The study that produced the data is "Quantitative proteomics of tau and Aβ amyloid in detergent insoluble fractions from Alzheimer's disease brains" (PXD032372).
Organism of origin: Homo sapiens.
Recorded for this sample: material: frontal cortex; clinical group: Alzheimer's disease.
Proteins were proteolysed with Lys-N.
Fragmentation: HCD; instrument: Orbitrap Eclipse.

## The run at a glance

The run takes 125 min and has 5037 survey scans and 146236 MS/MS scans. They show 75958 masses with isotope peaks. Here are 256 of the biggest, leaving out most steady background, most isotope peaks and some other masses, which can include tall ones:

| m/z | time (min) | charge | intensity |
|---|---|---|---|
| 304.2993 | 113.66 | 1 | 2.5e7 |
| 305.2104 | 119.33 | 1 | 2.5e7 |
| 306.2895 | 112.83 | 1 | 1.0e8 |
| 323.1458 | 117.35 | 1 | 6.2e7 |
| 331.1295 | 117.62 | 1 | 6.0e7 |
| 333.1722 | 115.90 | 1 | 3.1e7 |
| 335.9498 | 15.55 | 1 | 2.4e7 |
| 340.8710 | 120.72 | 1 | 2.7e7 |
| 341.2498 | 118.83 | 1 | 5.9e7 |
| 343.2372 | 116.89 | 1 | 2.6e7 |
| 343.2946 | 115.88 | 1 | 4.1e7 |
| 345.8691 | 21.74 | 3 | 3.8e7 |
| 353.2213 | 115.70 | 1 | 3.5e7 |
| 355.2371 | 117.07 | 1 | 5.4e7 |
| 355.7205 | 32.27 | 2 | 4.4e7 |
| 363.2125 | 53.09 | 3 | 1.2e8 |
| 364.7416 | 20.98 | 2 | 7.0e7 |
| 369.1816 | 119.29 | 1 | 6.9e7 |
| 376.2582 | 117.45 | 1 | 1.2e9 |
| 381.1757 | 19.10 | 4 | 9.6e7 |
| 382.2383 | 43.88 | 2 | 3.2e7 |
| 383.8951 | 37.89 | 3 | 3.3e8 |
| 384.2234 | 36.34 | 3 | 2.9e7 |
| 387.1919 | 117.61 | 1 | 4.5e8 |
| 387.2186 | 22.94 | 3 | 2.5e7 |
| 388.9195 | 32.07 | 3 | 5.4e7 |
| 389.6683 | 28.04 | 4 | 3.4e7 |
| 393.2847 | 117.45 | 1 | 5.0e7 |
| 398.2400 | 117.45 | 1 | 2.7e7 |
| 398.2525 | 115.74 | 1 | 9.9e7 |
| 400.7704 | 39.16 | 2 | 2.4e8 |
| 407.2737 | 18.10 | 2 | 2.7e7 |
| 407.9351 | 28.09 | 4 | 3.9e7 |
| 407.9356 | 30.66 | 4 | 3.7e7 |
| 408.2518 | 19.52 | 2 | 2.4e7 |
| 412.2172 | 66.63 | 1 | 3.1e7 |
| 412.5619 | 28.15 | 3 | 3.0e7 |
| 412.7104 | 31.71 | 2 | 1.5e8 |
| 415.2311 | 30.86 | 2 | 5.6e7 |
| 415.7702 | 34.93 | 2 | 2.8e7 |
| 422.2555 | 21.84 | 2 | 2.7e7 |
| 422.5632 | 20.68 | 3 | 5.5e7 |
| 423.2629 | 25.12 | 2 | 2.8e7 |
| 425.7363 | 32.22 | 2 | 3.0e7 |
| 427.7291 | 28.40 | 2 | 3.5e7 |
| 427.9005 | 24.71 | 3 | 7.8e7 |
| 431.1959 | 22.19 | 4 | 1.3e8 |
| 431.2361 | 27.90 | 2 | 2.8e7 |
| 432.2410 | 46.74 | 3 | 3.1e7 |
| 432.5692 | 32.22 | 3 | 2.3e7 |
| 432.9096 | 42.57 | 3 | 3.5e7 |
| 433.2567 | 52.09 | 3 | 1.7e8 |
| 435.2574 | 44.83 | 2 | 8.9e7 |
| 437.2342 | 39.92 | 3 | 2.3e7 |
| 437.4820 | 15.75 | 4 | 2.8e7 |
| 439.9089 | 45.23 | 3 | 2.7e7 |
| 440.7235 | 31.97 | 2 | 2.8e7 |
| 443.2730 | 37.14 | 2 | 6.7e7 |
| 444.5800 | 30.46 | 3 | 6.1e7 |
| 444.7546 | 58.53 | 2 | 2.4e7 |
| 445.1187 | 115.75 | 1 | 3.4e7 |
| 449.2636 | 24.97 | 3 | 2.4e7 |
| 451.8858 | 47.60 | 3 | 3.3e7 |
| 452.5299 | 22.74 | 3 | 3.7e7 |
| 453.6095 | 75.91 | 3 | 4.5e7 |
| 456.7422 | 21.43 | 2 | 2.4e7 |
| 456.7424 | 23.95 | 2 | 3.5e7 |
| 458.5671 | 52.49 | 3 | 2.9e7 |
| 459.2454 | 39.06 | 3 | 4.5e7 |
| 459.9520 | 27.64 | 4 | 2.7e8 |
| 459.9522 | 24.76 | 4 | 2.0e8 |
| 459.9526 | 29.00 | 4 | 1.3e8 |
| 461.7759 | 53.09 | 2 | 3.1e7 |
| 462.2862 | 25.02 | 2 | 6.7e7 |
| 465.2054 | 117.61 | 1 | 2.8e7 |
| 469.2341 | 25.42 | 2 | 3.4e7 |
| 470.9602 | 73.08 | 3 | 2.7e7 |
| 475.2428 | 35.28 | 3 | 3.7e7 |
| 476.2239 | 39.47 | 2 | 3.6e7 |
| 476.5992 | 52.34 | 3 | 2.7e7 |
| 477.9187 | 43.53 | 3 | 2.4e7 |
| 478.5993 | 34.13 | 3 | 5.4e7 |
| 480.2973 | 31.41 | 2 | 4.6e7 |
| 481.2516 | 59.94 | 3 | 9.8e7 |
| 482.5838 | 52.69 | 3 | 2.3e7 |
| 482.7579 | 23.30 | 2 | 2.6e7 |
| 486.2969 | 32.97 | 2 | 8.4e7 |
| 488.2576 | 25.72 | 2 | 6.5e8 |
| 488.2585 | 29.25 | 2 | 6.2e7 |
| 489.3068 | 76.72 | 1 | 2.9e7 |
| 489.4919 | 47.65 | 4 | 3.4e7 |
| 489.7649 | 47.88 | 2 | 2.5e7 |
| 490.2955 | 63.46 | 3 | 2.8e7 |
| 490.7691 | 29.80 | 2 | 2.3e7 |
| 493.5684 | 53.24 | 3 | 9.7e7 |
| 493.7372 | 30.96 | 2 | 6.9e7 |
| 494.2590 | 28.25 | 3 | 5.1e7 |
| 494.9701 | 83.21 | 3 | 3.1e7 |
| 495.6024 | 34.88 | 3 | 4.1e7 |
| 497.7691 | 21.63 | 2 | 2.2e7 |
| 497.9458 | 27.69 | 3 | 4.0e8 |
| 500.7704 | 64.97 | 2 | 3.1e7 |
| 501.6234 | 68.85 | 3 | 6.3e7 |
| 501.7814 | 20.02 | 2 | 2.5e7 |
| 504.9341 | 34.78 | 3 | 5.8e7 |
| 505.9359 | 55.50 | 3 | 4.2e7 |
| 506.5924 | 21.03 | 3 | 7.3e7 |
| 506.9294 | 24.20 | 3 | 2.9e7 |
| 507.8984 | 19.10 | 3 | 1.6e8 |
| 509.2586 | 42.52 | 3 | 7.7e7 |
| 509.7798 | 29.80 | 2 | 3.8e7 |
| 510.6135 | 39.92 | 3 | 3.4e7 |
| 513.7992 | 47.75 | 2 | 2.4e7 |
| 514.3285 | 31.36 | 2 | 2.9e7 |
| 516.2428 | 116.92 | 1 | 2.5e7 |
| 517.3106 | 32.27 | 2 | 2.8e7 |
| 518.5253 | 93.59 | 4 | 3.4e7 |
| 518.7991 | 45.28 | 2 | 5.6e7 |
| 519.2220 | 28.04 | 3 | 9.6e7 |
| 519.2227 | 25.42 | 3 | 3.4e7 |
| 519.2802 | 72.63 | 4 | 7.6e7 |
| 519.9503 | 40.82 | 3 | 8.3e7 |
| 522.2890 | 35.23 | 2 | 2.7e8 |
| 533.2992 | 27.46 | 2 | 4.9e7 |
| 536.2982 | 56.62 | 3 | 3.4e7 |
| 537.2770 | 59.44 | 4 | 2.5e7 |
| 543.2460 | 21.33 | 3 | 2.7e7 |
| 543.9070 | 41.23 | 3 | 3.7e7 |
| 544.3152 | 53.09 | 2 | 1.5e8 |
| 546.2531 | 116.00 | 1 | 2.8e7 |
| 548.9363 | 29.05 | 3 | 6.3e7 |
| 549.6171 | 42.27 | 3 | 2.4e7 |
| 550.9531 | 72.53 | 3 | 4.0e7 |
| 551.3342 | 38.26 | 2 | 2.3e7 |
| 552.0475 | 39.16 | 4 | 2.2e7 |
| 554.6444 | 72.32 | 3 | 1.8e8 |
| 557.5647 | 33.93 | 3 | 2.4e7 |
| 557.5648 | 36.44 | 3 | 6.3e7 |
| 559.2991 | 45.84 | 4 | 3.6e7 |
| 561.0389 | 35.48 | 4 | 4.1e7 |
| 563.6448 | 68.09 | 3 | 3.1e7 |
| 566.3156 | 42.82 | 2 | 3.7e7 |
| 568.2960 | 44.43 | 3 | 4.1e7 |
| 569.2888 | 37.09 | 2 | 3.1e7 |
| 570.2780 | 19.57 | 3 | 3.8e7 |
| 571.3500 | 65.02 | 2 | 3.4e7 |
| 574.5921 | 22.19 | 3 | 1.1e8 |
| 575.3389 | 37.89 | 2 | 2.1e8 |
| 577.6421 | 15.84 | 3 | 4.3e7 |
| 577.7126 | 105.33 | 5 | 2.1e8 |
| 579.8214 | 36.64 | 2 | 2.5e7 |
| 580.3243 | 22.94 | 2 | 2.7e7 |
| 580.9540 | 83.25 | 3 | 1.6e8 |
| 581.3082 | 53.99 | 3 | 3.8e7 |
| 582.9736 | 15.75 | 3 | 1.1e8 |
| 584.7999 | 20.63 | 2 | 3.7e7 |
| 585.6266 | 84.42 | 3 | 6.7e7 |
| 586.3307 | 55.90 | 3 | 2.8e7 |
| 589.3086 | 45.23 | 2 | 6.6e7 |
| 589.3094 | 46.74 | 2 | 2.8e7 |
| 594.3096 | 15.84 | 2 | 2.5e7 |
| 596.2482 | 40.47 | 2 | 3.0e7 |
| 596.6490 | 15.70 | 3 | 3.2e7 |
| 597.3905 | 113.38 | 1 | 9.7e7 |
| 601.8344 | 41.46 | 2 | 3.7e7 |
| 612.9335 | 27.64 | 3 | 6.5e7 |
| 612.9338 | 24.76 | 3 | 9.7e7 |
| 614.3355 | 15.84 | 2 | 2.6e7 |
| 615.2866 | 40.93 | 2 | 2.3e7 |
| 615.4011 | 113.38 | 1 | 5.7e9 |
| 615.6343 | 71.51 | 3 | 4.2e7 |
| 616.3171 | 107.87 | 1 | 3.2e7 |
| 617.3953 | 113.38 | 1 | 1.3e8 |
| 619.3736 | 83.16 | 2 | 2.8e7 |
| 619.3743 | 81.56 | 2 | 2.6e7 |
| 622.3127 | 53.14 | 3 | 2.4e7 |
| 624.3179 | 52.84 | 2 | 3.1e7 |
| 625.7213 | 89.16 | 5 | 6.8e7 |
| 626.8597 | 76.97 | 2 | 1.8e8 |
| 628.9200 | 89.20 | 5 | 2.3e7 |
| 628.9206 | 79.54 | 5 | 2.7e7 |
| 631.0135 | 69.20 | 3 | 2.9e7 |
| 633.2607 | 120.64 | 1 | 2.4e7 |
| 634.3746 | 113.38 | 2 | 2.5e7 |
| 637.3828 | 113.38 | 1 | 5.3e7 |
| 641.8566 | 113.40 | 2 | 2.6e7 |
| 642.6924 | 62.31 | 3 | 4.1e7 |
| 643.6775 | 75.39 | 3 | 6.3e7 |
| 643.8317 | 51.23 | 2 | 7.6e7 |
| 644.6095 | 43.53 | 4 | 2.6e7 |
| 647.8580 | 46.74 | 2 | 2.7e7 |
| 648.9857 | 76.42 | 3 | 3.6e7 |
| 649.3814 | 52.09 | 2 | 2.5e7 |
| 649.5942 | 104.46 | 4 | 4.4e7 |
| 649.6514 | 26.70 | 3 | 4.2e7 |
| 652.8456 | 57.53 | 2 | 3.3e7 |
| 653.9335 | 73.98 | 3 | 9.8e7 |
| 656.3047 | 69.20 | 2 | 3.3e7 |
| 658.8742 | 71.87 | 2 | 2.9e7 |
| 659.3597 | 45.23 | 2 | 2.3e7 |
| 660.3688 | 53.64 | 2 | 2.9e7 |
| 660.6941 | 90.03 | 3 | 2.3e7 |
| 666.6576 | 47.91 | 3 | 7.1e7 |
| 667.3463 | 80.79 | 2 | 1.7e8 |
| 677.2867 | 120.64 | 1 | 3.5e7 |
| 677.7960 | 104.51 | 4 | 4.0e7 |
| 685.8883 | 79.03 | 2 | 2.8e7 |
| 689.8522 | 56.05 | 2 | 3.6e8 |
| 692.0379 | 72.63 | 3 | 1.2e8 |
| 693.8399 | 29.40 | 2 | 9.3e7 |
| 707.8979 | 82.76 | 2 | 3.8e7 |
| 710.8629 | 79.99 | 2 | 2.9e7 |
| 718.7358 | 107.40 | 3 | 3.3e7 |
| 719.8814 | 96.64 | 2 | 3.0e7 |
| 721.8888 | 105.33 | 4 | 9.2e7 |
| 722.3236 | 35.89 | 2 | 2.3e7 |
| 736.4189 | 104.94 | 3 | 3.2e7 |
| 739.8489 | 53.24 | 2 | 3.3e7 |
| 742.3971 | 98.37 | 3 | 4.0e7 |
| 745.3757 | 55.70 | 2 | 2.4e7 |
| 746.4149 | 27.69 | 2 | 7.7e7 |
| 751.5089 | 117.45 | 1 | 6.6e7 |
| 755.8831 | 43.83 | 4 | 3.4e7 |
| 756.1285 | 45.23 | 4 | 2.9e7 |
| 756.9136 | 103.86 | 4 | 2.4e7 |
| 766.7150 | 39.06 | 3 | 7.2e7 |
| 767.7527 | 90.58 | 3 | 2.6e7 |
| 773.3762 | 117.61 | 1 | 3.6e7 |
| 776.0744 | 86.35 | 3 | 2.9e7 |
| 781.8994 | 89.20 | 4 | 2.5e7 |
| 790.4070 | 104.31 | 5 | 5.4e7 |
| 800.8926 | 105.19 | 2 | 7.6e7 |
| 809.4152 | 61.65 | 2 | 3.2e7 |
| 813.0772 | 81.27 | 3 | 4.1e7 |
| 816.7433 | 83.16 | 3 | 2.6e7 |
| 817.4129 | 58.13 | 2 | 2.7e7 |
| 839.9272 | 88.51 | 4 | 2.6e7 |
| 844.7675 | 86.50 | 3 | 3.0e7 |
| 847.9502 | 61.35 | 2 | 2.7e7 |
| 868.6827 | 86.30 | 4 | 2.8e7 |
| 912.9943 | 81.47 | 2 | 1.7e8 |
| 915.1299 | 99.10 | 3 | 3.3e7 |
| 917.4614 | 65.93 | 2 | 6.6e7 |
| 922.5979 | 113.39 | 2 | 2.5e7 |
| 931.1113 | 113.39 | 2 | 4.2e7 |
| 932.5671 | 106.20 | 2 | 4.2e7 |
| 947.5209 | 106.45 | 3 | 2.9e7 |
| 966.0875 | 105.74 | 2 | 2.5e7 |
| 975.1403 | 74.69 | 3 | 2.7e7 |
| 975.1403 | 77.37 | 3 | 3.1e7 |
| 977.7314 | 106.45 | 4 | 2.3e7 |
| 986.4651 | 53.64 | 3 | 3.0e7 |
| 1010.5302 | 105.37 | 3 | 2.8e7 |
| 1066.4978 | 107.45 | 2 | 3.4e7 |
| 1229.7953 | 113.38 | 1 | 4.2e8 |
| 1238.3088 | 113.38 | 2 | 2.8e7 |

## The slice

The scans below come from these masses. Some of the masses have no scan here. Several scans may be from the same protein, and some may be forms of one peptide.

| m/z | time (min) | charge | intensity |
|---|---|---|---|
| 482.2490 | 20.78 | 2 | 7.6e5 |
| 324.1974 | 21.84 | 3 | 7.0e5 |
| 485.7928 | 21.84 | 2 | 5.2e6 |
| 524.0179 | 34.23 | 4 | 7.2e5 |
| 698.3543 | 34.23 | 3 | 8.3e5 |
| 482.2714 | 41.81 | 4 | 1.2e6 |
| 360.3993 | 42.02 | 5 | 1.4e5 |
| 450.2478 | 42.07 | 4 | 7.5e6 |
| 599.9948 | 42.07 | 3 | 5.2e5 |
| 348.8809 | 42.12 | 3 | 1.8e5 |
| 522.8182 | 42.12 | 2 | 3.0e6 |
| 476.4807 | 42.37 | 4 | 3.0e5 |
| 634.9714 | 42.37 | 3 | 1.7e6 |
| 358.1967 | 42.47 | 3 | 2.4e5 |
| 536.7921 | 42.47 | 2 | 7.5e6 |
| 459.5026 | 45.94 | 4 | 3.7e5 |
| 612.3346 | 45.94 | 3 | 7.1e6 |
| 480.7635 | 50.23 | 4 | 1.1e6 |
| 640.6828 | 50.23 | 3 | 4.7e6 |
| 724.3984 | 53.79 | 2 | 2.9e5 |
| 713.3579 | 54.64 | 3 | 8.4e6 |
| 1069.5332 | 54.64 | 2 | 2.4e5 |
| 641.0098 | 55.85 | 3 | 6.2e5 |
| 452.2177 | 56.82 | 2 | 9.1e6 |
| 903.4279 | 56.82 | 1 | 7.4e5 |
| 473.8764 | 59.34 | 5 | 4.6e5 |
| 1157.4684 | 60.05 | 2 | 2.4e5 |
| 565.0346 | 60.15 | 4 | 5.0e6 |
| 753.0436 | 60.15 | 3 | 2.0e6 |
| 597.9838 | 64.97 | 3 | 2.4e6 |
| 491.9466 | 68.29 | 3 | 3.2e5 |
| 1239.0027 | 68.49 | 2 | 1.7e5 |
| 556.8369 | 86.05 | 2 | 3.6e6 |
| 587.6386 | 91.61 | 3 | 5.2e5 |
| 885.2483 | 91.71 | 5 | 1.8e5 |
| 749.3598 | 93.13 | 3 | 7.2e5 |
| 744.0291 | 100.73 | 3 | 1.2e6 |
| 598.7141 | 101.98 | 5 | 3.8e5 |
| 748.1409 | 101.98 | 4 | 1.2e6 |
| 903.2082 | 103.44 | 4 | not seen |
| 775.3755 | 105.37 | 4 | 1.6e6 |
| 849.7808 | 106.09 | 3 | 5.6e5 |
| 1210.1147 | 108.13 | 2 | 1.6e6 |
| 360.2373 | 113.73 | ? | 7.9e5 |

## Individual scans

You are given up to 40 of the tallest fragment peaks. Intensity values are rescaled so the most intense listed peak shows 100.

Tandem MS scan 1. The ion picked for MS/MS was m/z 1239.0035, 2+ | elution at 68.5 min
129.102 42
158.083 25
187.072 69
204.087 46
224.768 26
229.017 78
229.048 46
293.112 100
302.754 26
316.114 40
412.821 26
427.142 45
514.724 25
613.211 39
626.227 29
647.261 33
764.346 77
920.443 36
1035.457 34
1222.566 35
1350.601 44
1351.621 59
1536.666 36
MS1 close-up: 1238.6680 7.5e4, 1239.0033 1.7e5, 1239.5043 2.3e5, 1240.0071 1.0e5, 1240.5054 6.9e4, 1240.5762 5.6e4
Interpretation: KDYEEVGVDSVEGEGEEEGEEY
Estimated probability: 90%
Fragment ions: 293.112 -> y2-H2O+ | 316.114 -> int(EGE) | 626.227 -> y5+ | 647.261 -> b5-H2O+ | 764.346 -> b6+ | 920.443 -> b8+ | 1035.457 -> b9+ | 1350.601 -> b12+ | 1536.666 -> b14+

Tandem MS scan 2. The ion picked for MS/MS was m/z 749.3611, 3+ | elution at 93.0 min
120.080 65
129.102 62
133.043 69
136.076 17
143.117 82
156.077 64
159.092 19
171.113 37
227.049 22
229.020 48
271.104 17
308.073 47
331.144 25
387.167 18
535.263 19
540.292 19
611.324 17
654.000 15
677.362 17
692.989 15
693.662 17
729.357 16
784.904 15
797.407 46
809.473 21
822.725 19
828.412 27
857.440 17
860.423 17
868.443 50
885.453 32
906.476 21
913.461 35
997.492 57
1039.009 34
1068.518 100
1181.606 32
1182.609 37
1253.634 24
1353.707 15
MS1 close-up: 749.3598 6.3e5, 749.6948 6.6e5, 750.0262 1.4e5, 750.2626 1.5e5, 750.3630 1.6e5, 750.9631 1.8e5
Interpretation: AVC(cam)M(ox)LSNTTAIAEAWARLDH
Estimated probability: 99%
Fragment ions: 133.043 -> immonium C(cam) | 143.117 -> a2+ | 156.077 -> y1+ | 159.092 -> immonium W | 171.113 -> b2+ | 271.104 -> y2+ | 308.073 -> int(C(cam)M(ox)) | 331.144 -> b3+ | 387.167 -> int(EAW) | 540.292 -> y4+ | 611.324 -> y5+ | 677.362 -> y12++ | 784.904 -> y14++ | 797.407 -> y6+ | 828.412 -> y15++ | 868.443 -> y7+ | 997.492 -> y8+ | 1068.518 -> y9+ | 1181.606 -> y10+ | 1182.609 -> y10+ 13C | 1353.707 -> y12+

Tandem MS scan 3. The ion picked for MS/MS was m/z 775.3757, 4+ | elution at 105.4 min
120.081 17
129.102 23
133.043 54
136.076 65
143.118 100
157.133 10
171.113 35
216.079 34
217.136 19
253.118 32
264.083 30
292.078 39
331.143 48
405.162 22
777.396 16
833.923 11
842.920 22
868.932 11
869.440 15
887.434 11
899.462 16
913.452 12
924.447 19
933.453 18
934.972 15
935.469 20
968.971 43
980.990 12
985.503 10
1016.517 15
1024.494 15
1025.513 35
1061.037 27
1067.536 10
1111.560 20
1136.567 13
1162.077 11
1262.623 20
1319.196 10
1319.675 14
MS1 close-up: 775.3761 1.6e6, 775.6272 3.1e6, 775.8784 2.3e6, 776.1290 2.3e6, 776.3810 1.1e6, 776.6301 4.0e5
Interpretation: AVC(cam)MLSNTTAIAEAWARLDHKFDLMYA
Estimated probability: 99%
Fragment ions: 120.081 -> immonium F | 133.043 -> immonium C(cam) | 136.076 -> immonium Y | 143.118 -> a2+ | 171.113 -> b2+ | 253.118 -> y2+ | 264.083 -> int(C(cam)M-CO) | 292.078 -> int(C(cam)M) | 331.143 -> b3+ | 405.162 -> int(C(cam)ML) | 868.932 -> y14++ | 869.440 -> y14++ 13C | 887.434 -> y7+ | 924.447 -> y15-H2O++ | 933.453 -> y15++ | 968.971 -> y16++ | 1016.517 -> y17-H2O++ | 1024.494 -> y8+ | 1025.513 -> y17++ | 1061.037 -> y18++ | 1111.560 -> y19++ | 1162.077 -> y20++ | 1262.623 -> y22++

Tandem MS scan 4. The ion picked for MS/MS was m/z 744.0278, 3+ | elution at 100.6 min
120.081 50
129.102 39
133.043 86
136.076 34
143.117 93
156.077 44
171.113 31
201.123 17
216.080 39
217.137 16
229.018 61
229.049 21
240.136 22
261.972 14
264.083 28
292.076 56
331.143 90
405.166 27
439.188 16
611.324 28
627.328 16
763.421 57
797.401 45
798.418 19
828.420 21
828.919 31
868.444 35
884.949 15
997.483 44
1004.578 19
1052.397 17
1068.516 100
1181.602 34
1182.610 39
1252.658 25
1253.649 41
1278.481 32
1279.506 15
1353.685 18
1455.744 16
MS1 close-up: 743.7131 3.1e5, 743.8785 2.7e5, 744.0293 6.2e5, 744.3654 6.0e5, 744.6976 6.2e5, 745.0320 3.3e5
Relative to scan 2, this peptide measures about 16.00 Da lighter. The peaks in common include scan 2's y5+, y6+, y7+, y8+, y9+, y10+, y12+ and y15++.
Interpretation: AVC(cam)MLSNTTAIAEAWARLDH
Estimated probability: 99%
Fragment ions: 133.043 -> immonium C(cam) | 143.117 -> a2+ | 156.077 -> y1+ | 171.113 -> b2+ | 201.123 -> int(LS) | 264.083 -> int(C(cam)M-CO) | 292.076 -> int(C(cam)M) | 331.143 -> b3+ | 611.324 -> y5+ | 797.401 -> y6+ | 828.420 -> y15++ | 828.919 -> y15++ 13C | 868.444 -> y7+ | 884.949 -> y16++ | 997.483 -> y8+ | 1068.516 -> y9+ | 1181.602 -> y10+ | 1182.610 -> y10+ 13C | 1252.658 -> y11+ | 1353.685 -> y12+

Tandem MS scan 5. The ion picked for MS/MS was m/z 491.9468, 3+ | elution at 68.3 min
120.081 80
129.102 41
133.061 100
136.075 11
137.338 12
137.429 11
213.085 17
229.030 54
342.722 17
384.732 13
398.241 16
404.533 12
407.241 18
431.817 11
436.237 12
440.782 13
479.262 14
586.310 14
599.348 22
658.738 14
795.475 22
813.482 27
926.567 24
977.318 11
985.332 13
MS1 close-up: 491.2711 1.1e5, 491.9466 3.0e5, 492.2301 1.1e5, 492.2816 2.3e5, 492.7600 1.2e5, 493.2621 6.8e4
Interpretation: KKGD(cam)ILTLLNSTN
Estimated probability: 20%
Could also be: KK(cam)GDILTLLNSTN [20%]
Fragment ions for the leading candidate: 129.102 -> b2++ | 133.061 -> y1+ | 398.241 -> b7-H2O++ | 407.241 -> b7++ | 599.348 -> b5+ | 795.475 -> b7-H2O+ | 813.482 -> b7+ | 926.567 -> b8+

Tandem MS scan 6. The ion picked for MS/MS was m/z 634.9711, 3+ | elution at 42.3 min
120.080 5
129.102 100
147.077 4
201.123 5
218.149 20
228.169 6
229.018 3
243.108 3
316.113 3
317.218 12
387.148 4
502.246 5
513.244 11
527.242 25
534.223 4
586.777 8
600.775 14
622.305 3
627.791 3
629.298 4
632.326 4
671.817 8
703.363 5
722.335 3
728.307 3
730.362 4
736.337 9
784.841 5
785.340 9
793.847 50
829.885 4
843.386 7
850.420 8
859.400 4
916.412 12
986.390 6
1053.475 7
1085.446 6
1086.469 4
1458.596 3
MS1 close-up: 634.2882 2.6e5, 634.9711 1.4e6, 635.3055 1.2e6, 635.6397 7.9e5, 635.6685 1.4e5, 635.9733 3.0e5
Interpretation: KGNAMVEEGHFAAEDVKA
Estimated probability: 99%
Fragment ions: 120.080 -> immonium F | 201.123 -> y2-NH3+ | 218.149 -> y2+ | 228.169 -> int(VK) | 243.108 -> b5-NH3++ | 316.113 -> int(EEG) | 317.218 -> y3+ | 387.148 -> int(AAED) | 502.246 -> b5+ | 527.242 -> b10++ | 600.775 -> b11++ | 627.791 -> b12-NH3++ | 629.298 -> prec-NH3+++ | 632.326 -> y6+ | 671.817 -> b13++ | 703.363 -> y7+ | 730.362 -> b7+ | 736.337 -> b14++ | 784.841 -> b15-H2O++ | 785.340 -> b15-NH3++ | 793.847 -> b15++ | 843.386 -> b16++ | 850.420 -> y8+ | 859.400 -> b8+ | 916.412 -> b9+ | 1053.475 -> b10+

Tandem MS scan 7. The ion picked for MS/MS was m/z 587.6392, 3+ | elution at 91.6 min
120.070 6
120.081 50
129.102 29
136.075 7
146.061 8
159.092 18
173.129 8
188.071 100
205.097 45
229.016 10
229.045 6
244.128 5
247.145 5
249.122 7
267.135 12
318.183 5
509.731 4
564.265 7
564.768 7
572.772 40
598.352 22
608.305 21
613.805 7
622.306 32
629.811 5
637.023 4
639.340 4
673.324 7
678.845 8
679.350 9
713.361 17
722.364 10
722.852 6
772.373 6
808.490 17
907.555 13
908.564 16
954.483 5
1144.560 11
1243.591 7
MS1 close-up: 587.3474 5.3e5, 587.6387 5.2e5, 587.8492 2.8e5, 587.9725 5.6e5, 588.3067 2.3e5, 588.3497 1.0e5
Interpretation: KDEVAARMNEVISLW
Estimated probability: 90%
Fragment ions: 159.092 -> immonium W | 205.097 -> y1+ | 244.128 -> b2+ | 318.183 -> y2+ | 564.265 -> b10-NH3++ | 564.768 -> b10-NH3++ 13C | 572.772 -> b10++ | 622.306 -> b11++ | 678.845 -> b12++ | 679.350 -> b12++ 13C | 713.361 -> b13-H2O++ | 722.364 -> b13++ | 1243.591 -> b11+

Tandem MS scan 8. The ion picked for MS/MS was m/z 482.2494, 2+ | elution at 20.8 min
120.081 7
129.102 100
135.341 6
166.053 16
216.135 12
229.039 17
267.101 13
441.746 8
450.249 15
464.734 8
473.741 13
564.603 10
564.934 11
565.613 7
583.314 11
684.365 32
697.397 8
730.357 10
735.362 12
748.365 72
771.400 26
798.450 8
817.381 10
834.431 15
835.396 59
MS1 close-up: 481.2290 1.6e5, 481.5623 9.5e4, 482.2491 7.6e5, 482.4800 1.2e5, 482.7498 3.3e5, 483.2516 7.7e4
Interpretation: KSPREVTM(ox)
Estimated probability: 99%
Fragment ions: 166.053 -> y1+ | 216.135 -> b2+ | 267.101 -> y2+ | 450.249 -> prec-CH4SO++ | 473.741 -> prec-NH3++ | 684.365 -> y6-CH4SO+ | 697.397 -> b6+ | 730.357 -> y6-H2O+ | 748.365 -> y6+ | 771.400 -> y7-CH4SO+ | 798.450 -> b7+ | 817.381 -> y7-H2O+ | 835.396 -> y7+

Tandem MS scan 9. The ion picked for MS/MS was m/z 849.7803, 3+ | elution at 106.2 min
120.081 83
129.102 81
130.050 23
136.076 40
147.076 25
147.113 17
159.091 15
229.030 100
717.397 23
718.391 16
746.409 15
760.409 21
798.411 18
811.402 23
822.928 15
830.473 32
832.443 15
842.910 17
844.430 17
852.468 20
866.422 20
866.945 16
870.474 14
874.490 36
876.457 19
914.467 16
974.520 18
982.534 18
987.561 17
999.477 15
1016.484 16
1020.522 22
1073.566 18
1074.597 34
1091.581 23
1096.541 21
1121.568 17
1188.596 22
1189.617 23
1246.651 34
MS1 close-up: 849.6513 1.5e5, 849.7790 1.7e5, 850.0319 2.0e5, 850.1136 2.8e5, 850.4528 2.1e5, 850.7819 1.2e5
Interpretation: KQEAFLLNEDLGDSLDSVEALLK
Estimated probability: 90%
Fragment ions: 120.081 -> b2-H2O++ | 129.102 -> y1-H2O+ | 147.113 -> y1+ | 717.397 -> b6+ | 830.473 -> b7+ | 874.490 -> y8+ | 987.561 -> y9+ | 1073.566 -> b9+ | 1074.597 -> y10+ | 1188.596 -> b10+ | 1189.617 -> y11+ | 1246.651 -> y12+

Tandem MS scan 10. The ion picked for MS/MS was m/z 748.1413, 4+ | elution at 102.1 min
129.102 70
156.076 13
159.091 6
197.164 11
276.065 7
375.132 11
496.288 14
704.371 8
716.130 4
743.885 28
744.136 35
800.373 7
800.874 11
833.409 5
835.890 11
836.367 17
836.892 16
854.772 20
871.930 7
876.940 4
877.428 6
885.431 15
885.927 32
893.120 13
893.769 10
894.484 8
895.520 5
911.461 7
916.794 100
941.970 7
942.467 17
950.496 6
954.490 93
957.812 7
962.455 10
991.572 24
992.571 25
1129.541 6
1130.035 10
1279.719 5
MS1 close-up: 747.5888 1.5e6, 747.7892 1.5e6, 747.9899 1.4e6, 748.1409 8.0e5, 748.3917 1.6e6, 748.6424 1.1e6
Interpretation: KLADSLRLQQLFRDVEDEETWIRE
Estimated probability: 90%
Fragment ions: 159.091 -> immonium W | 704.371 -> y5+ | 743.885 -> prec-NH3++++ | 744.136 -> prec-NH3++++ 13C | 833.409 -> y6+ | 854.772 -> y20+++ | 893.120 -> y21+++ | 916.794 -> y22+++ | 954.490 -> y23+++ | 962.455 -> y7+

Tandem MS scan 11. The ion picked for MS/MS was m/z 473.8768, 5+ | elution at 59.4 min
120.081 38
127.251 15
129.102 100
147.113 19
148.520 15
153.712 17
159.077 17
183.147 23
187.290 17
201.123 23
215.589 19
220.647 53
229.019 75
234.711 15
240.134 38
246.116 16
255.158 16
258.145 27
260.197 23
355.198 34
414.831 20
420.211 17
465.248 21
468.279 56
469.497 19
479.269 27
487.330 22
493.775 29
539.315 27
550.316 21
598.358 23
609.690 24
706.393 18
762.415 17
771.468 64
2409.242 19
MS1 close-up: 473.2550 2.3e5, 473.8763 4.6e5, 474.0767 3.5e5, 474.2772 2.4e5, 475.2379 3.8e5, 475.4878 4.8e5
Interpretation: KEPIAASTNRGKDLIGVQNLLK
Estimated probability: 90%
Fragment ions: 129.102 -> y1-H2O+ | 147.113 -> y1+ | 240.134 -> b2-H2O+ | 258.145 -> b2+ | 260.197 -> y2+ | 355.198 -> b3+ | 468.279 -> b4+ | 487.330 -> y4+ | 539.315 -> b5+ | 598.358 -> y5-NH3+ | 609.690 -> y17+++ | 771.468 -> y7+

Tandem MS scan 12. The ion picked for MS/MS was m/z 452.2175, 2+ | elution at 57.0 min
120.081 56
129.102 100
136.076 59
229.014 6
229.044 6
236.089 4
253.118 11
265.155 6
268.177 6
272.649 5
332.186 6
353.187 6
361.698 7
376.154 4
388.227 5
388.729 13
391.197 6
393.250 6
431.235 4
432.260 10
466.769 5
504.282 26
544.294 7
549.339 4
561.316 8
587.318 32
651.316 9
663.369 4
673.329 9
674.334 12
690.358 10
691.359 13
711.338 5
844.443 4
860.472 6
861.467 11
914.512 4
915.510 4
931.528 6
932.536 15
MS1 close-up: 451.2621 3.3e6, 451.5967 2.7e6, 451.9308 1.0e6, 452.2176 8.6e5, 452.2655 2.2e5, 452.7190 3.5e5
Interpretation: KFDLM(ox)YA
Estimated probability: 90%
Fragment ions: 120.081 -> immonium F | 136.076 -> immonium Y | 253.118 -> y2+ | 376.154 -> int(DLM(ox)) | 391.197 -> b3+ | 504.282 -> b4+ | 587.318 -> b5-CH4SO+ | 651.316 -> b5+ | 711.338 -> y6-CH4SO+
Probable second peptide in the scan: KRFEELGVKFV, 3+, precursor 451.26. Ions: 265.155 -> y2+ | 393.250 -> y3+ | 549.339 -> y5+ | 561.316 -> b4+ | 690.358 -> b5+

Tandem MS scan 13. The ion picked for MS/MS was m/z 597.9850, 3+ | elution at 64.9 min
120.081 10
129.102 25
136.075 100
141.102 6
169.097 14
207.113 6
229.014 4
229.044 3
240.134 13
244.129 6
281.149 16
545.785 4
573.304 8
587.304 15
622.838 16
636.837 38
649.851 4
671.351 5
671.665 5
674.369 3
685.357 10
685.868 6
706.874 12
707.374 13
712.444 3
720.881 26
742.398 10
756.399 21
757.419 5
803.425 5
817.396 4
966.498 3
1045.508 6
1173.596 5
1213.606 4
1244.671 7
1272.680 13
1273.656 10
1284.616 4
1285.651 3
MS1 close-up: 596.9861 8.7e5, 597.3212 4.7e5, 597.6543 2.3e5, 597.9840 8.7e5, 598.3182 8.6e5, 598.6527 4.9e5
Interpretation: KVEVNDRQGFVPAAYV
Estimated probability: 90%
Fragment ions: 120.081 -> immonium F | 136.075 -> immonium Y | 141.102 -> int(PA-CO) | 169.097 -> int(PA) | 240.134 -> int(PAA) | 281.149 -> y2+ | 545.785 -> y10-NH3++ | 587.304 -> b10++ | 636.837 -> b11++ | 685.357 -> b6+ | 720.881 -> b13++ | 756.399 -> b14++ | 1173.596 -> b10+

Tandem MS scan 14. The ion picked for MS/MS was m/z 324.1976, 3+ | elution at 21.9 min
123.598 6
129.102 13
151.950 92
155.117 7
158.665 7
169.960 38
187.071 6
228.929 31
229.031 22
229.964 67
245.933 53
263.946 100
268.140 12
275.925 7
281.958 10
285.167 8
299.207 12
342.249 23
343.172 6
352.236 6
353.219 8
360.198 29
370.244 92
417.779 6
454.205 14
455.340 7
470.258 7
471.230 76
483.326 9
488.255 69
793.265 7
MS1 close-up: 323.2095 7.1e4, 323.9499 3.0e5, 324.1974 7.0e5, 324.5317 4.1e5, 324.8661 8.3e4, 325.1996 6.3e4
Interpretation: KGLALQRQG
Estimated probability: 99%
Fragment ions: 187.071 -> y2-NH3+ | 299.207 -> b3+ | 342.249 -> a4+ | 343.172 -> y3-NH3+ | 352.236 -> b4-H2O+ | 353.219 -> b4-NH3+ | 360.198 -> y3+ | 370.244 -> b4+ | 471.230 -> y4-NH3+ | 483.326 -> b5+ | 488.255 -> y4+

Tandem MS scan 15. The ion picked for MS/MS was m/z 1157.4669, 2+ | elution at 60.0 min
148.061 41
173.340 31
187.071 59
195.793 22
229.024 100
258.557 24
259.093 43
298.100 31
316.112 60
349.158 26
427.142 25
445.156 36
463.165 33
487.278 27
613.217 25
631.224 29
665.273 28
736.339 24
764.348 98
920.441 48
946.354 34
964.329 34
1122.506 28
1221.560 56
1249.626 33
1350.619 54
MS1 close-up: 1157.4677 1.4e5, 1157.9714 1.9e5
Compared with scan 1, this peptide measures about 163.07 Da lighter. Shared peaks include that scan's b6+, b8+ and b12+. Shifted by that mass: that scan's y5+ to 463.165 (y4+ here).
Interpretation: KDYEEVGVDSVEGEGEEEGEE
Estimated probability: 90%
Fragment ions: 148.061 -> y1+ | 187.071 -> int(EG) | 259.093 -> y2-H2O+ | 316.112 -> y3-H2O+ | 445.156 -> y4-H2O+ | 463.165 -> y4+ | 665.273 -> b5+ | 764.348 -> b6+ | 920.441 -> b8+ | 964.329 -> y9+ | 1122.506 -> b10+ | 1221.560 -> b11+ | 1350.619 -> b12+

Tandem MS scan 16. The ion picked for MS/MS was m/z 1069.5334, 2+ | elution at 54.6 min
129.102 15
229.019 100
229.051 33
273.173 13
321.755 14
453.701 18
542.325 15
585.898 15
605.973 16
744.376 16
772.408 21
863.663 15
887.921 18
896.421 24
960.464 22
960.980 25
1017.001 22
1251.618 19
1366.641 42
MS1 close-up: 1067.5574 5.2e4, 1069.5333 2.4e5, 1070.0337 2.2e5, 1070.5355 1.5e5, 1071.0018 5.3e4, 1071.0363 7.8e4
Interpretation: KLQTASDESYKDPTNIQLS
Estimated probability: 90%
Fragment ions: 542.325 -> b5+ | 744.376 -> b7+ | 772.408 -> y7+ | 887.921 -> b16-NH3++ | 896.421 -> b16++ | 960.464 -> b9+ | 1017.001 -> b18++ | 1251.618 -> b11+ | 1366.641 -> b12+

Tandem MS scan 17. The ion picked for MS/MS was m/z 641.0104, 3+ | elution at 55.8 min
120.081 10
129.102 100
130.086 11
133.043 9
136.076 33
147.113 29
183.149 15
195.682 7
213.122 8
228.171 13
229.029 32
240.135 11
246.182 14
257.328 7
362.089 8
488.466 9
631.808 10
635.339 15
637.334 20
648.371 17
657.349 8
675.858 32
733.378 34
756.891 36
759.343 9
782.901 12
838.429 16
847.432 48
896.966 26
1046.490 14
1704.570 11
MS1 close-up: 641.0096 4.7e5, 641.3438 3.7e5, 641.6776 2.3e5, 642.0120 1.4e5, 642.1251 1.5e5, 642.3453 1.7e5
Interpretation: KVEVN(deam)DRQGFVPAAYVK
Estimated probability: 95%
Fragment ions: 120.081 -> immonium F | 129.102 -> y1-H2O+ | 130.086 -> y1-NH3+ | 136.076 -> immonium Y | 147.113 -> y1+ | 228.171 -> b2+ | 240.135 -> int(PAA) | 246.182 -> y2+ | 635.339 -> prec-NH3+++ | 637.334 -> b11++ | 648.371 -> y6+ | 675.858 -> y12++ | 733.378 -> y13++ | 756.891 -> b14++ | 782.901 -> y14++ | 838.429 -> b15++ | 847.432 -> y15++ | 896.966 -> y16++

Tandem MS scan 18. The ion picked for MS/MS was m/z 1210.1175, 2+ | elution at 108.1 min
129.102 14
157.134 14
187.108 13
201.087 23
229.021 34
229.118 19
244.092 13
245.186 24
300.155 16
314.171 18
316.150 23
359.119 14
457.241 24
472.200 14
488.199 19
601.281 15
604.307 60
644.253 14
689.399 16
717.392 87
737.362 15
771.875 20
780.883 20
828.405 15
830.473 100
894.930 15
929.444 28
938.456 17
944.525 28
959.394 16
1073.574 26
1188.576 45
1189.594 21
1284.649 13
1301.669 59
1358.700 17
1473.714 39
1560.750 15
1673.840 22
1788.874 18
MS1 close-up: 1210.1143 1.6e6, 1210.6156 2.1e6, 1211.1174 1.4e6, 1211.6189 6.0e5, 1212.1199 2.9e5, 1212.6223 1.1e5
Compared with scan 9, this peptide measures about 128.10 Da lighter. The peaks in common include that scan's b6+, b7+, b9+ and b10+.
Interpretation: KQEAFLLNEDLGDSLDSVEALL
Estimated probability: 99%
Fragment ions: 187.108 -> int(SV) | 201.087 -> int(EA) | 229.118 -> int(DL) | 244.092 -> int(NE) | 245.186 -> y2+ | 300.155 -> int(VEA) | 314.171 -> int(EAL) | 316.150 -> int(DSL) | 359.119 -> int(NED) | 457.241 -> b4+ | 472.200 -> int(LNED) | 604.307 -> b5+ | 689.399 -> a6+ | 717.392 -> b6+ | 737.362 -> b13++ | 771.875 -> b14-H2O++ | 780.883 -> b14++ | 828.405 -> b15-H2O++ | 830.473 -> b7+ | 894.930 -> b16++ | 929.444 -> b17-H2O++ | 938.456 -> b17++ | 944.525 -> b8+ | 1073.574 -> b9+ | 1188.576 -> b10+ | 1284.649 -> b11-NH3+ | 1301.669 -> b11+ | 1358.700 -> b12+ | 1473.714 -> b13+ | 1560.750 -> b14+ | 1673.840 -> b15+ | 1788.874 -> b16+

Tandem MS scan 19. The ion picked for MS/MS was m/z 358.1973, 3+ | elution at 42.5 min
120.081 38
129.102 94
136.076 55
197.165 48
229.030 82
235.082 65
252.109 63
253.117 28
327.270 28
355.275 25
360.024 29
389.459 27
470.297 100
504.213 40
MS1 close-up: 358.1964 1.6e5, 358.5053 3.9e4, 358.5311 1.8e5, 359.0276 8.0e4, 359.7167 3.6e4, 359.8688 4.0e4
Interpretation: KLIDVNHYA
Estimated probability: 99%
Fragment ions: 136.076 -> immonium Y | 253.117 -> y2+ | 327.270 -> a3+ | 355.275 -> b3+ | 470.297 -> b4+ | 504.213 -> y4+

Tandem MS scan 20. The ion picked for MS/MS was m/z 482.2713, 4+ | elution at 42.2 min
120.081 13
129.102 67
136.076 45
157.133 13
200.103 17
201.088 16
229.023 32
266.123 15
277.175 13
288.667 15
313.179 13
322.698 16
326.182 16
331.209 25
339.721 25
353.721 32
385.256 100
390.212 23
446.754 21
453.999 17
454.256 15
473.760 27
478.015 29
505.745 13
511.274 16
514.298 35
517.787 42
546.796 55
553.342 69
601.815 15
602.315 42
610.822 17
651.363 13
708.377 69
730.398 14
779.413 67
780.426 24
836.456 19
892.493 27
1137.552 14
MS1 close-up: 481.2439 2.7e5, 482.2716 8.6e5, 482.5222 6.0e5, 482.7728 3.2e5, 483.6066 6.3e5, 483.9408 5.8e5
Interpretation: KKHQALQAEIAGHEPRI
Estimated probability: 99%
Fragment ions: 129.102 -> b2++ | 200.103 -> int(QA) | 201.088 -> int(AE) | 266.123 -> int(HQ) | 288.667 -> b5-NH3++ | 326.182 -> y5++ | 353.721 -> b6++ | 385.256 -> y3+ | 390.212 -> y7++ | 446.754 -> y8++ | 478.015 -> prec-NH3++++ | 511.274 -> y9++ | 514.298 -> y4+ | 517.787 -> b9++ | 546.796 -> y10++ | 601.815 -> y11-H2O++ | 602.315 -> y11-NH3++ | 610.822 -> y11++ | 651.363 -> y5+ | 708.377 -> y6+ | 779.413 -> y7+ | 892.493 -> y8+

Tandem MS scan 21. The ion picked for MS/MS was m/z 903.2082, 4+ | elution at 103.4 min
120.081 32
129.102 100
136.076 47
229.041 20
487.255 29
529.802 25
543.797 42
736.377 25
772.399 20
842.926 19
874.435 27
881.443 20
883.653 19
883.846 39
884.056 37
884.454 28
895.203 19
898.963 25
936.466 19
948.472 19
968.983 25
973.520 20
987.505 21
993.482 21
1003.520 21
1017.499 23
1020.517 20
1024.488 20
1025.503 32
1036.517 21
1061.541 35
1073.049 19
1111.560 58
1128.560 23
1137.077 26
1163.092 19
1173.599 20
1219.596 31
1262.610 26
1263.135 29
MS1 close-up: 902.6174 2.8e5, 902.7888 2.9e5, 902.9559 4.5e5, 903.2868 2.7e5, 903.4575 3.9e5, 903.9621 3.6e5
Compared with scan 3, the neutral mass is about 511.33 Da heavier. Recurring here: scan 3's y8+, y16++, y17++, y19++ and y22++.
Interpretation: KVQRAVC(cam)MLSNTTAIAEAWARLDHKFDLMYA
Estimated probability: 60%
Fragment ions: 120.081 -> immonium F | 136.076 -> immonium Y | 487.255 -> b8++ | 543.797 -> b9++ | 736.377 -> b13-H2O++ | 772.399 -> b14-NH3++ | 898.963 -> prec-NH3++++ | 968.983 -> y16++ | 973.520 -> b8+ | 1024.488 -> y8+ | 1025.503 -> y17++ | 1111.560 -> y19++ | 1262.610 -> y22++

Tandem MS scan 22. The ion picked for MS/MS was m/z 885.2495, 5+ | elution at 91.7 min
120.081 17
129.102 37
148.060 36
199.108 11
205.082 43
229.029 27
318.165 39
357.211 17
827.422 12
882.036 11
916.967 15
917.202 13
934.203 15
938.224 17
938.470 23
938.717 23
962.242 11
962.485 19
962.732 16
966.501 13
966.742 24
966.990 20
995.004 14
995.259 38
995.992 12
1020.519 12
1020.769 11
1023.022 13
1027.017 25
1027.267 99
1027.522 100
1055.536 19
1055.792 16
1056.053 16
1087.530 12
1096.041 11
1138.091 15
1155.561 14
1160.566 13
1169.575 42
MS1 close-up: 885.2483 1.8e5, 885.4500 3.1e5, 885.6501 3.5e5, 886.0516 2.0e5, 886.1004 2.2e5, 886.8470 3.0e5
Interpretation: KLDPAQSASRENLLEEQGSIALRQEQIDNQYHSLLELGE
Estimated probability: 60%
Fragment ions: 148.060 -> y1+ | 205.082 -> y2+ | 318.165 -> y3+ | 357.211 -> b3+

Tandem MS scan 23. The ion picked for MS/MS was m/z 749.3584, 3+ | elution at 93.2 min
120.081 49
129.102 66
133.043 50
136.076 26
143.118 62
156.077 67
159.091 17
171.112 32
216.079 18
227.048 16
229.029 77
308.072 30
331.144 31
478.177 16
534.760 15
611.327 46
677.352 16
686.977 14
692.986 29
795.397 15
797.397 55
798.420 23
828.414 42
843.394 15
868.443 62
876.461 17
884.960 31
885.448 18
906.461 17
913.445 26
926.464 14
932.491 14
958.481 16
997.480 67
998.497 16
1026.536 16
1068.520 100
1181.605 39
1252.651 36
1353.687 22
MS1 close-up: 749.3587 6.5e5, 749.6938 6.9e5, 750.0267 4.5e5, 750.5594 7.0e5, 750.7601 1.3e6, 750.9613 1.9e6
The same precursor as scan 2 and at about the same time. Recurring here: that scan's y6+, y7+, y8+, y9+, y10+, y12+, y12++ and y15++.
Interpretation: AVC(cam)M(ox)LSNTTAIAEAWARLDH
Estimated probability: 99%
Fragment ions: 133.043 -> immonium C(cam) | 143.118 -> a2+ | 156.077 -> y1+ | 159.091 -> immonium W | 171.112 -> b2+ | 308.072 -> int(C(cam)M(ox)) | 331.144 -> b3+ | 478.177 -> b4+ | 534.760 -> y9++ | 611.327 -> y5+ | 677.352 -> y12++ | 797.397 -> y6+ | 828.414 -> y15++ | 868.443 -> y7+ | 884.960 -> y16++ | 926.464 -> y17-CH4SO++ | 958.481 -> y17++ | 997.480 -> y8+ | 1068.520 -> y9+ | 1181.605 -> y10+ | 1252.651 -> y11+ | 1353.687 -> y12+

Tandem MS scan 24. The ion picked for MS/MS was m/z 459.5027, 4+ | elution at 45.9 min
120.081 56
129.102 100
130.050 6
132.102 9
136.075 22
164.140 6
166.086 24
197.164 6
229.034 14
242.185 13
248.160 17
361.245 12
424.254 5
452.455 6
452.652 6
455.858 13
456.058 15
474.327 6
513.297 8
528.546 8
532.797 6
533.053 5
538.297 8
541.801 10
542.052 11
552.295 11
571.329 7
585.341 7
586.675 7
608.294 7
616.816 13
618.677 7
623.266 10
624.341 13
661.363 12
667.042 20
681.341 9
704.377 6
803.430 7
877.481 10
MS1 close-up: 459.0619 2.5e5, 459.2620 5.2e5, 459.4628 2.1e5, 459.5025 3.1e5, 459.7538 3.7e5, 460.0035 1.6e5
Interpretation: KLIQEQHPEEELIKT
Estimated probability: 99%
Fragment ions: 242.185 -> b2+ | 248.160 -> y2+ | 361.245 -> y3+ | 474.327 -> y4+ | 552.295 -> b9++ | 616.816 -> b10++ | 681.341 -> b11++ | 877.481 -> b7+

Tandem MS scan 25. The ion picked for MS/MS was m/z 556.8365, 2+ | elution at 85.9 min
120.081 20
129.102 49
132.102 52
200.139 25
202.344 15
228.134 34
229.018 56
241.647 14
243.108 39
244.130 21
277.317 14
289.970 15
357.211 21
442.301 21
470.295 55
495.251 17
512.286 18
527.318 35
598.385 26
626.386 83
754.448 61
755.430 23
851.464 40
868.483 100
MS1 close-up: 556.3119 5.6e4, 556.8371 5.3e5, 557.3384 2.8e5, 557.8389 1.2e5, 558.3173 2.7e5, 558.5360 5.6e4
Interpretation: KDLIGVQNLL
Estimated probability: 99%
Fragment ions: 132.102 -> y1+ | 200.139 -> int(VQ-CO) | 228.134 -> int(VQ) | 243.108 -> int(QN) | 244.130 -> b2+ | 357.211 -> b3+ | 442.301 -> a4+ | 470.295 -> b4+ | 527.318 -> b5+ | 626.386 -> b6+ | 754.448 -> b7+ | 851.464 -> b8-NH3+ | 868.483 -> b8+

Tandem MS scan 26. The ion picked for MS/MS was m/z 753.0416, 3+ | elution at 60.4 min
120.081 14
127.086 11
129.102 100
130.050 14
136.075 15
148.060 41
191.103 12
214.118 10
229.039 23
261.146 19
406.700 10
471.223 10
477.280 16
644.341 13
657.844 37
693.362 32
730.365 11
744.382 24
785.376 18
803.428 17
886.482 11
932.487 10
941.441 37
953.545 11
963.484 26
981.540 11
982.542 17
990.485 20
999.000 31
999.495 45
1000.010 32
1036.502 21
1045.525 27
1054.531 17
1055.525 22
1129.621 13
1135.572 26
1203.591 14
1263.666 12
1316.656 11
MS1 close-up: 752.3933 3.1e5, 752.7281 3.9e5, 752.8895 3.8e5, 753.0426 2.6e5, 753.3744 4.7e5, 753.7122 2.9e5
Interpretation: KHQAFEAELSANQSRIDALE
Estimated probability: 90%
Fragment ions: 120.081 -> immonium F | 130.050 -> y1-H2O+ | 148.060 -> y1+ | 261.146 -> y2+ | 406.700 -> b7++ | 471.223 -> b8++ | 803.428 -> y7+ | 941.441 -> b8+ | 963.484 -> b17++ | 990.485 -> b18-NH3++ | 999.000 -> b18++ | 999.495 -> b18++ 13C | 1036.502 -> b9-H2O+ | 1045.525 -> y9+ | 1054.531 -> b9+ | 1055.525 -> b19++ | 1203.591 -> y11+ | 1316.656 -> y12+

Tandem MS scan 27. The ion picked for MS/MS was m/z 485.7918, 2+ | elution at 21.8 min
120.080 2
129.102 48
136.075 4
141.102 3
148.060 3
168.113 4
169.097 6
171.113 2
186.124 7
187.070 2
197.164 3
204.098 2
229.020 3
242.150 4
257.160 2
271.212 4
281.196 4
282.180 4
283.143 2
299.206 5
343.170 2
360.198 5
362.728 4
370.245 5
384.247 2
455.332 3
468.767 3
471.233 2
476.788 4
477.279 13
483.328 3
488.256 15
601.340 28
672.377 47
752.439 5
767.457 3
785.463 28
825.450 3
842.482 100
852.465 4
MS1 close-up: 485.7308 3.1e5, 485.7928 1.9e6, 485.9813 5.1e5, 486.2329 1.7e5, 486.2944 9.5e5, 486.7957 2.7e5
Same neutral mass as scan 14, in a different charge state and at about the same time. Shared peaks include scan 14's b3+, b4+, b5+, y3+ and y4+.
Interpretation: KGLALQRQG
Estimated probability: 99%
Fragment ions: 168.113 -> b2-H2O+ | 169.097 -> b2-NH3+ | 171.113 -> int(GL) | 186.124 -> b2+ | 187.070 -> y2-NH3+ | 204.098 -> y2+ | 242.150 -> int(LQ) | 271.212 -> a3+ | 281.196 -> b3-H2O+ | 282.180 -> b3-NH3+ | 299.206 -> b3+ | 343.170 -> y3-NH3+ | 360.198 -> y3+ | 370.245 -> b4+ | 384.247 -> b7++ | 455.332 -> a5+ | 471.233 -> y4-NH3+ | 476.788 -> prec-H2O++ | 477.279 -> prec-NH3++ | 483.328 -> b5+ | 488.256 -> y4+ | 601.340 -> y5+ | 672.377 -> y6+ | 785.463 -> y7+ | 825.450 -> y8-NH3+ | 842.482 -> y8+

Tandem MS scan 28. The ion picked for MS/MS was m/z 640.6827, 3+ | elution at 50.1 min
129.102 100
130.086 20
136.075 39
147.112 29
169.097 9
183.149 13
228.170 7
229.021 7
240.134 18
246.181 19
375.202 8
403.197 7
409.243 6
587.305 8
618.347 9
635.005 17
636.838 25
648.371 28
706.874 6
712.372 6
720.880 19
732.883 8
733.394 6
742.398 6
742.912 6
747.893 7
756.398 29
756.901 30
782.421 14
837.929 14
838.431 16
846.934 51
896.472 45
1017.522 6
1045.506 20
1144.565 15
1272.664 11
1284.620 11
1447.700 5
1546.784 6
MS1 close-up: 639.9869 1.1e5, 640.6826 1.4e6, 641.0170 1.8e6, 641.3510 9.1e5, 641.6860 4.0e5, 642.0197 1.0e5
Compared with scan 17, the neutral mass is about 0.98 Da lighter. The peaks in common include that scan's b2+, y1+, y2+ and y6+. Moved by the same mass, divided by the ion's charge: scan 17's b11++ to 636.838, b14++ to 756.398, b15++ to 837.929, y13++ to 732.883, y14++ to 782.421.
Interpretation: KVEVNDRQGFVPAAYVK
Estimated probability: 99%
Fragment ions: 129.102 -> y1-H2O+ | 130.086 -> y1-NH3+ | 136.075 -> immonium Y | 147.112 -> y1+ | 169.097 -> int(PA) | 228.170 -> b2+ | 240.134 -> int(PAA) | 246.181 -> y2+ | 403.197 -> int(PAAY) | 409.243 -> y3+ | 587.305 -> b10++ | 618.347 -> y11++ | 635.005 -> prec-NH3+++ | 636.838 -> b11++ | 648.371 -> y6+ | 712.372 -> b13-NH3++ | 720.880 -> b13++ | 732.883 -> y13++ | 747.893 -> b14-NH3++ | 756.398 -> b14++ | 756.901 -> b14++ 13C | 782.421 -> y14++ | 837.929 -> b15++ | 838.431 -> y15-NH3++ | 846.934 -> y15++ | 896.472 -> y16++ | 1272.664 -> b11+ | 1546.784 -> y14-NH3+

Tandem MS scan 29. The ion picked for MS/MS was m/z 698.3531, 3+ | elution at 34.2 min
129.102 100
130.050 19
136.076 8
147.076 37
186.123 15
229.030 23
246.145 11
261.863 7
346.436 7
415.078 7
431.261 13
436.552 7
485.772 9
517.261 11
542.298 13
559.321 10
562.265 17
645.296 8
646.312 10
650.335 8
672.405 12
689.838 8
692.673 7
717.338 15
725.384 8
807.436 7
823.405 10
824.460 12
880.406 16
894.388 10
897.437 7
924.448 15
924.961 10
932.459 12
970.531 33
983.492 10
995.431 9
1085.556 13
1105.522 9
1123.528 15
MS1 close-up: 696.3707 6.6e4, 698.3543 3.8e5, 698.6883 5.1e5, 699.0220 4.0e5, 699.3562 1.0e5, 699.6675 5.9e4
Interpretation: KTATDEAYKDPSNLQGKVQ
Estimated probability: 99%
Fragment ions: 130.050 -> y1-NH3+ | 136.076 -> immonium Y | 147.076 -> y1+ | 186.123 -> int(GK) | 246.145 -> y2+ | 431.261 -> y4+ | 485.772 -> y9++ | 517.261 -> b5+ | 542.298 -> y5-NH3+ | 559.321 -> y5+ | 562.265 -> b10++ | 646.312 -> b6+ | 672.405 -> y6+ | 692.673 -> prec-NH3+++ | 717.338 -> b7+ | 880.406 -> b8+ | 932.459 -> y17++ | 970.531 -> y9+ | 1085.556 -> y10+ | 1105.522 -> b10-H2O+ | 1123.528 -> b10+

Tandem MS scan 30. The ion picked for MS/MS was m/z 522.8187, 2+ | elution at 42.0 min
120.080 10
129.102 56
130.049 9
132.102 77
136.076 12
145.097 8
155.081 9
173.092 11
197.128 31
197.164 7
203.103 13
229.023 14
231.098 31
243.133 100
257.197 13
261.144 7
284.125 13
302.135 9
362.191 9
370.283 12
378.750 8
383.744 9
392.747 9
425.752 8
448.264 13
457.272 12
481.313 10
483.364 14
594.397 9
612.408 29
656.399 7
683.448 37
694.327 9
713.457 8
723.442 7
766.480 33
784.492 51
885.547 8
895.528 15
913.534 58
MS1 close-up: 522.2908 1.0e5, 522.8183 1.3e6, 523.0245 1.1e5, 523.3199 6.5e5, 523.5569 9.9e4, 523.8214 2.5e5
Interpretation: KKLLEATEL
Estimated probability: 99%
Fragment ions: 132.102 -> y1+ | 145.097 -> int(AT-CO) | 155.081 -> int(AT-H2O) | 173.092 -> int(AT) | 203.103 -> int(TE-CO) | 231.098 -> int(TE) | 243.133 -> y2-H2O+ | 257.197 -> b2+ | 261.144 -> y2+ | 284.125 -> int(EAT-H2O) | 302.135 -> int(EAT) | 362.191 -> y3+ | 370.283 -> b3+ | 383.744 -> b7-H2O++ | 392.747 -> b7++ | 448.264 -> b8-H2O++ | 457.272 -> b8++ | 483.364 -> b4+ | 594.397 -> b5-H2O+ | 612.408 -> b5+ | 683.448 -> b6+ | 766.480 -> b7-H2O+ | 784.492 -> b7+ | 895.528 -> b8-H2O+ | 913.534 -> b8+

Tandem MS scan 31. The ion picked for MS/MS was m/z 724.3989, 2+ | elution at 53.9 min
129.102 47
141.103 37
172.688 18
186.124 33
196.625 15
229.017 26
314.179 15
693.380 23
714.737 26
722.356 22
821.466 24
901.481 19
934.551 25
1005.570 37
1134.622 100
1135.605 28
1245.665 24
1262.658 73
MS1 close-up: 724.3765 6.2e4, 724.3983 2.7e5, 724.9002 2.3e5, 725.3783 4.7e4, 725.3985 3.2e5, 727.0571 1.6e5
Interpretation: (cam)-KQEALVARYEAL
Estimated probability: 55%
Could also be: K(cam)QEALVARYEAL [35%]
Fragment ions for the leading candidate: 186.124 -> b1+ | 314.179 -> b2+ | 821.466 -> y7+ | 934.551 -> y8+ | 1005.570 -> y9+ | 1134.622 -> y10+ | 1245.665 -> b10+ | 1262.658 -> y11+

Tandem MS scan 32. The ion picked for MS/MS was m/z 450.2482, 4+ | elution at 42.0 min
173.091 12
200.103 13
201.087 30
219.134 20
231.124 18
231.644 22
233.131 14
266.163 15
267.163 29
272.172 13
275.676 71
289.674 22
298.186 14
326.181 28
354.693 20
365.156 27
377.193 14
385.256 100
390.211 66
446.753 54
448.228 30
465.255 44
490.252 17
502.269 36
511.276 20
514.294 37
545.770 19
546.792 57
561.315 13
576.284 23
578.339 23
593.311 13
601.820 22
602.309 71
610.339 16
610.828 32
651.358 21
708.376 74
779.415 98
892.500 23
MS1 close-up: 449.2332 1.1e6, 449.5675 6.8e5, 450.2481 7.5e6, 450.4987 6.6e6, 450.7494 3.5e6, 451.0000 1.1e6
Relative to scan 20, this peptide measures about 128.09 Da lighter. The peaks in common include that scan's y6+, y7+, y7++, y8+, y8++, y9++, y10++ and y11++. Shifted by that mass, divided by the ion's charge: scan 20's b6++ to 289.674 (b5++ here).
Interpretation: KHQALQAEIAGHEPRI
Estimated probability: 99%
Fragment ions: 173.091 -> int(AE-CO) | 200.103 -> int(QA) | 201.087 -> int(AE) | 233.131 -> b4++ | 266.163 -> b2+ | 289.674 -> b5++ | 326.181 -> y5++ | 354.693 -> y6++ | 377.193 -> b3-NH3+ | 385.256 -> y3+ | 390.211 -> y7++ | 446.753 -> y8++ | 448.228 -> b4-NH3+ | 465.255 -> b4+ | 502.269 -> y9-H2O++ | 511.276 -> y9++ | 514.294 -> y4+ | 546.792 -> y10++ | 561.315 -> b5-NH3+ | 578.339 -> b5+ | 601.820 -> y11-H2O++ | 602.309 -> y11-NH3++ | 610.828 -> y11++ | 651.358 -> y5+ | 708.376 -> y6+ | 779.415 -> y7+ | 892.500 -> y8+

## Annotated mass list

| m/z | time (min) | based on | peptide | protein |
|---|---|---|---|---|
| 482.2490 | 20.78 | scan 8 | KSPREVTM(ox) | SPTAN1 |
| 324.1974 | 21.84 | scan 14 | KGLALQRQG | SPTAN1 |
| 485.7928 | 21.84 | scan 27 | KGLALQRQG | SPTAN1 |
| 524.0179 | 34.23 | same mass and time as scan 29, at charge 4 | KTATDEAYKDPSNLQGKVQ | SPTAN1 |
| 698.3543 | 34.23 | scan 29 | KTATDEAYKDPSNLQGKVQ | SPTAN1 |
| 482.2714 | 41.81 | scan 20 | KKHQALQAEIAGHEPRI | SPTAN1 |
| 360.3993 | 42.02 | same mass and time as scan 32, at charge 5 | KHQALQAEIAGHEPRI | SPTAN1 |
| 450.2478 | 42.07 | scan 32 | KHQALQAEIAGHEPRI | SPTAN1 |
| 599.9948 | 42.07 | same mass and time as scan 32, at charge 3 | KHQALQAEIAGHEPRI | SPTAN1 |
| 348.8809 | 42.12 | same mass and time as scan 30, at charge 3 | KKLLEATEL | SPTAN1 |
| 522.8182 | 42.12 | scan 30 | KKLLEATEL | SPTAN1 |
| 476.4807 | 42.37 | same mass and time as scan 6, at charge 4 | KGNAMVEEGHFAAEDVKA | SPTAN1 |
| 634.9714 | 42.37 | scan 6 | KGNAMVEEGHFAAEDVKA | SPTAN1 |
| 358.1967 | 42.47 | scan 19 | KLIDVNHYA | SPTAN1 |
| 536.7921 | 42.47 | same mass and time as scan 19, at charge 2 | KLIDVNHYA | SPTAN1 |
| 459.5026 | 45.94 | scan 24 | KLIQEQHPEEELIKT | SPTAN1 |
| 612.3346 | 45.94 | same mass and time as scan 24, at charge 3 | KLIQEQHPEEELIKT | SPTAN1 |
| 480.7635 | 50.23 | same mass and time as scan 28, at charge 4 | KVEVNDRQGFVPAAYVK | SPTAN1 |
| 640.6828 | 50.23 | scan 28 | KVEVNDRQGFVPAAYVK | SPTAN1 |
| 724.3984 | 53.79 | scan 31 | (cam)-KQEALVARYEAL (site uncertain) | SPTAN1 |
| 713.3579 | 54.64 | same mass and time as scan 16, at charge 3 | KLQTASDESYKDPTNIQLS | a variant or close relative of SPTAN1 |
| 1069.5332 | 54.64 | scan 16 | KLQTASDESYKDPTNIQLS | a variant or close relative of SPTAN1 |
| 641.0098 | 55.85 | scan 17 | KVEVN(deam)DRQGFVPAAYVK | SPTAN1 |
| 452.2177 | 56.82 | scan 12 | KFDLM(ox)YA | TUBA1A (or a close relative) |
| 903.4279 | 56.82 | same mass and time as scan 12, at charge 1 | KFDLM(ox)YA | TUBA1A (or a close relative) |
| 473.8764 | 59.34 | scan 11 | KEPIAASTNRGKDLIGVQNLLK | SPTAN1 |
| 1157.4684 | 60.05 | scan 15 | KDYEEVGVDSVEGEGEEEGEE | TUBA1A (or a close relative) |
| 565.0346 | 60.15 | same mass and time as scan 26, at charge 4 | KHQAFEAELSANQSRIDALE | SPTAN1 |
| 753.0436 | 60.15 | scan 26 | KHQAFEAELSANQSRIDALE | SPTAN1 |
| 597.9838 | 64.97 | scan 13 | KVEVNDRQGFVPAAYV | SPTAN1 |
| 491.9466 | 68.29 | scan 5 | KKGD(cam)ILTLLNSTN (only a guess) | SPTAN1, if the peptide is right |
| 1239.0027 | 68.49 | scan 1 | KDYEEVGVDSVEGEGEEEGEEY | TUBA1A (or a close relative) |
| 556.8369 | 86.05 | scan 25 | KDLIGVQNLL | SPTAN1 |
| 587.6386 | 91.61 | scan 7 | KDEVAARMNEVISLW | SPTAN1 |
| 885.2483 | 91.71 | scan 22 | KLDPAQSASRENLLEEQGSIALRQEQIDNQYHSLLELGE (uncertain) | a variant or close relative of SPTAN1, if the peptide is right |
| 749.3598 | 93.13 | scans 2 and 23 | AVC(cam)M(ox)LSNTTAIAEAWARLDH | TUBA1A (or a close relative) |
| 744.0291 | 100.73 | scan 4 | AVC(cam)MLSNTTAIAEAWARLDH | TUBA1A (or a close relative) |
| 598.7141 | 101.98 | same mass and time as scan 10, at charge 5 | KLADSLRLQQLFRDVEDEETWIRE | SPTAN1 |
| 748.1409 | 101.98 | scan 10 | KLADSLRLQQLFRDVEDEETWIRE | SPTAN1 |
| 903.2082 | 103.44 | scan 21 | KVQRAVC(cam)MLSNTTAIAEAWARLDHKFDLMYA (uncertain) | TUBA1A (or a close relative), if the peptide is right |
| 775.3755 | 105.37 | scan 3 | AVC(cam)MLSNTTAIAEAWARLDHKFDLMYA | TUBA1A (or a close relative) |
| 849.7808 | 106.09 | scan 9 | KQEAFLLNEDLGDSLDSVEALLK | SPTAN1 |
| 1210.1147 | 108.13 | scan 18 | KQEAFLLNEDLGDSLDSVEALL | SPTAN1 |
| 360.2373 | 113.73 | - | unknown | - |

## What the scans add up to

- Scans 1, 2, 3, 4, 12, 15 and 23: 5 peptides of Tubulin alpha-1A chain (TUBA1A, Q71U36). These scans cover residues 374-400 and 430-451 of its 451 residues. Each could also come from a close relative. Scan 21 may belong here too.
- Scans 6, 7, 8, 9, 10, 11, 13, 14, 16, 17, 18, 19, 20, 24, 25, 26, 27, 28, 29, 30, 31 and 32: 20 peptides of Spectrin alpha chain, non-erythrocytic 1 (SPTAN1, Q13813) or of its close relatives. Scans 5 and 22 may belong here too.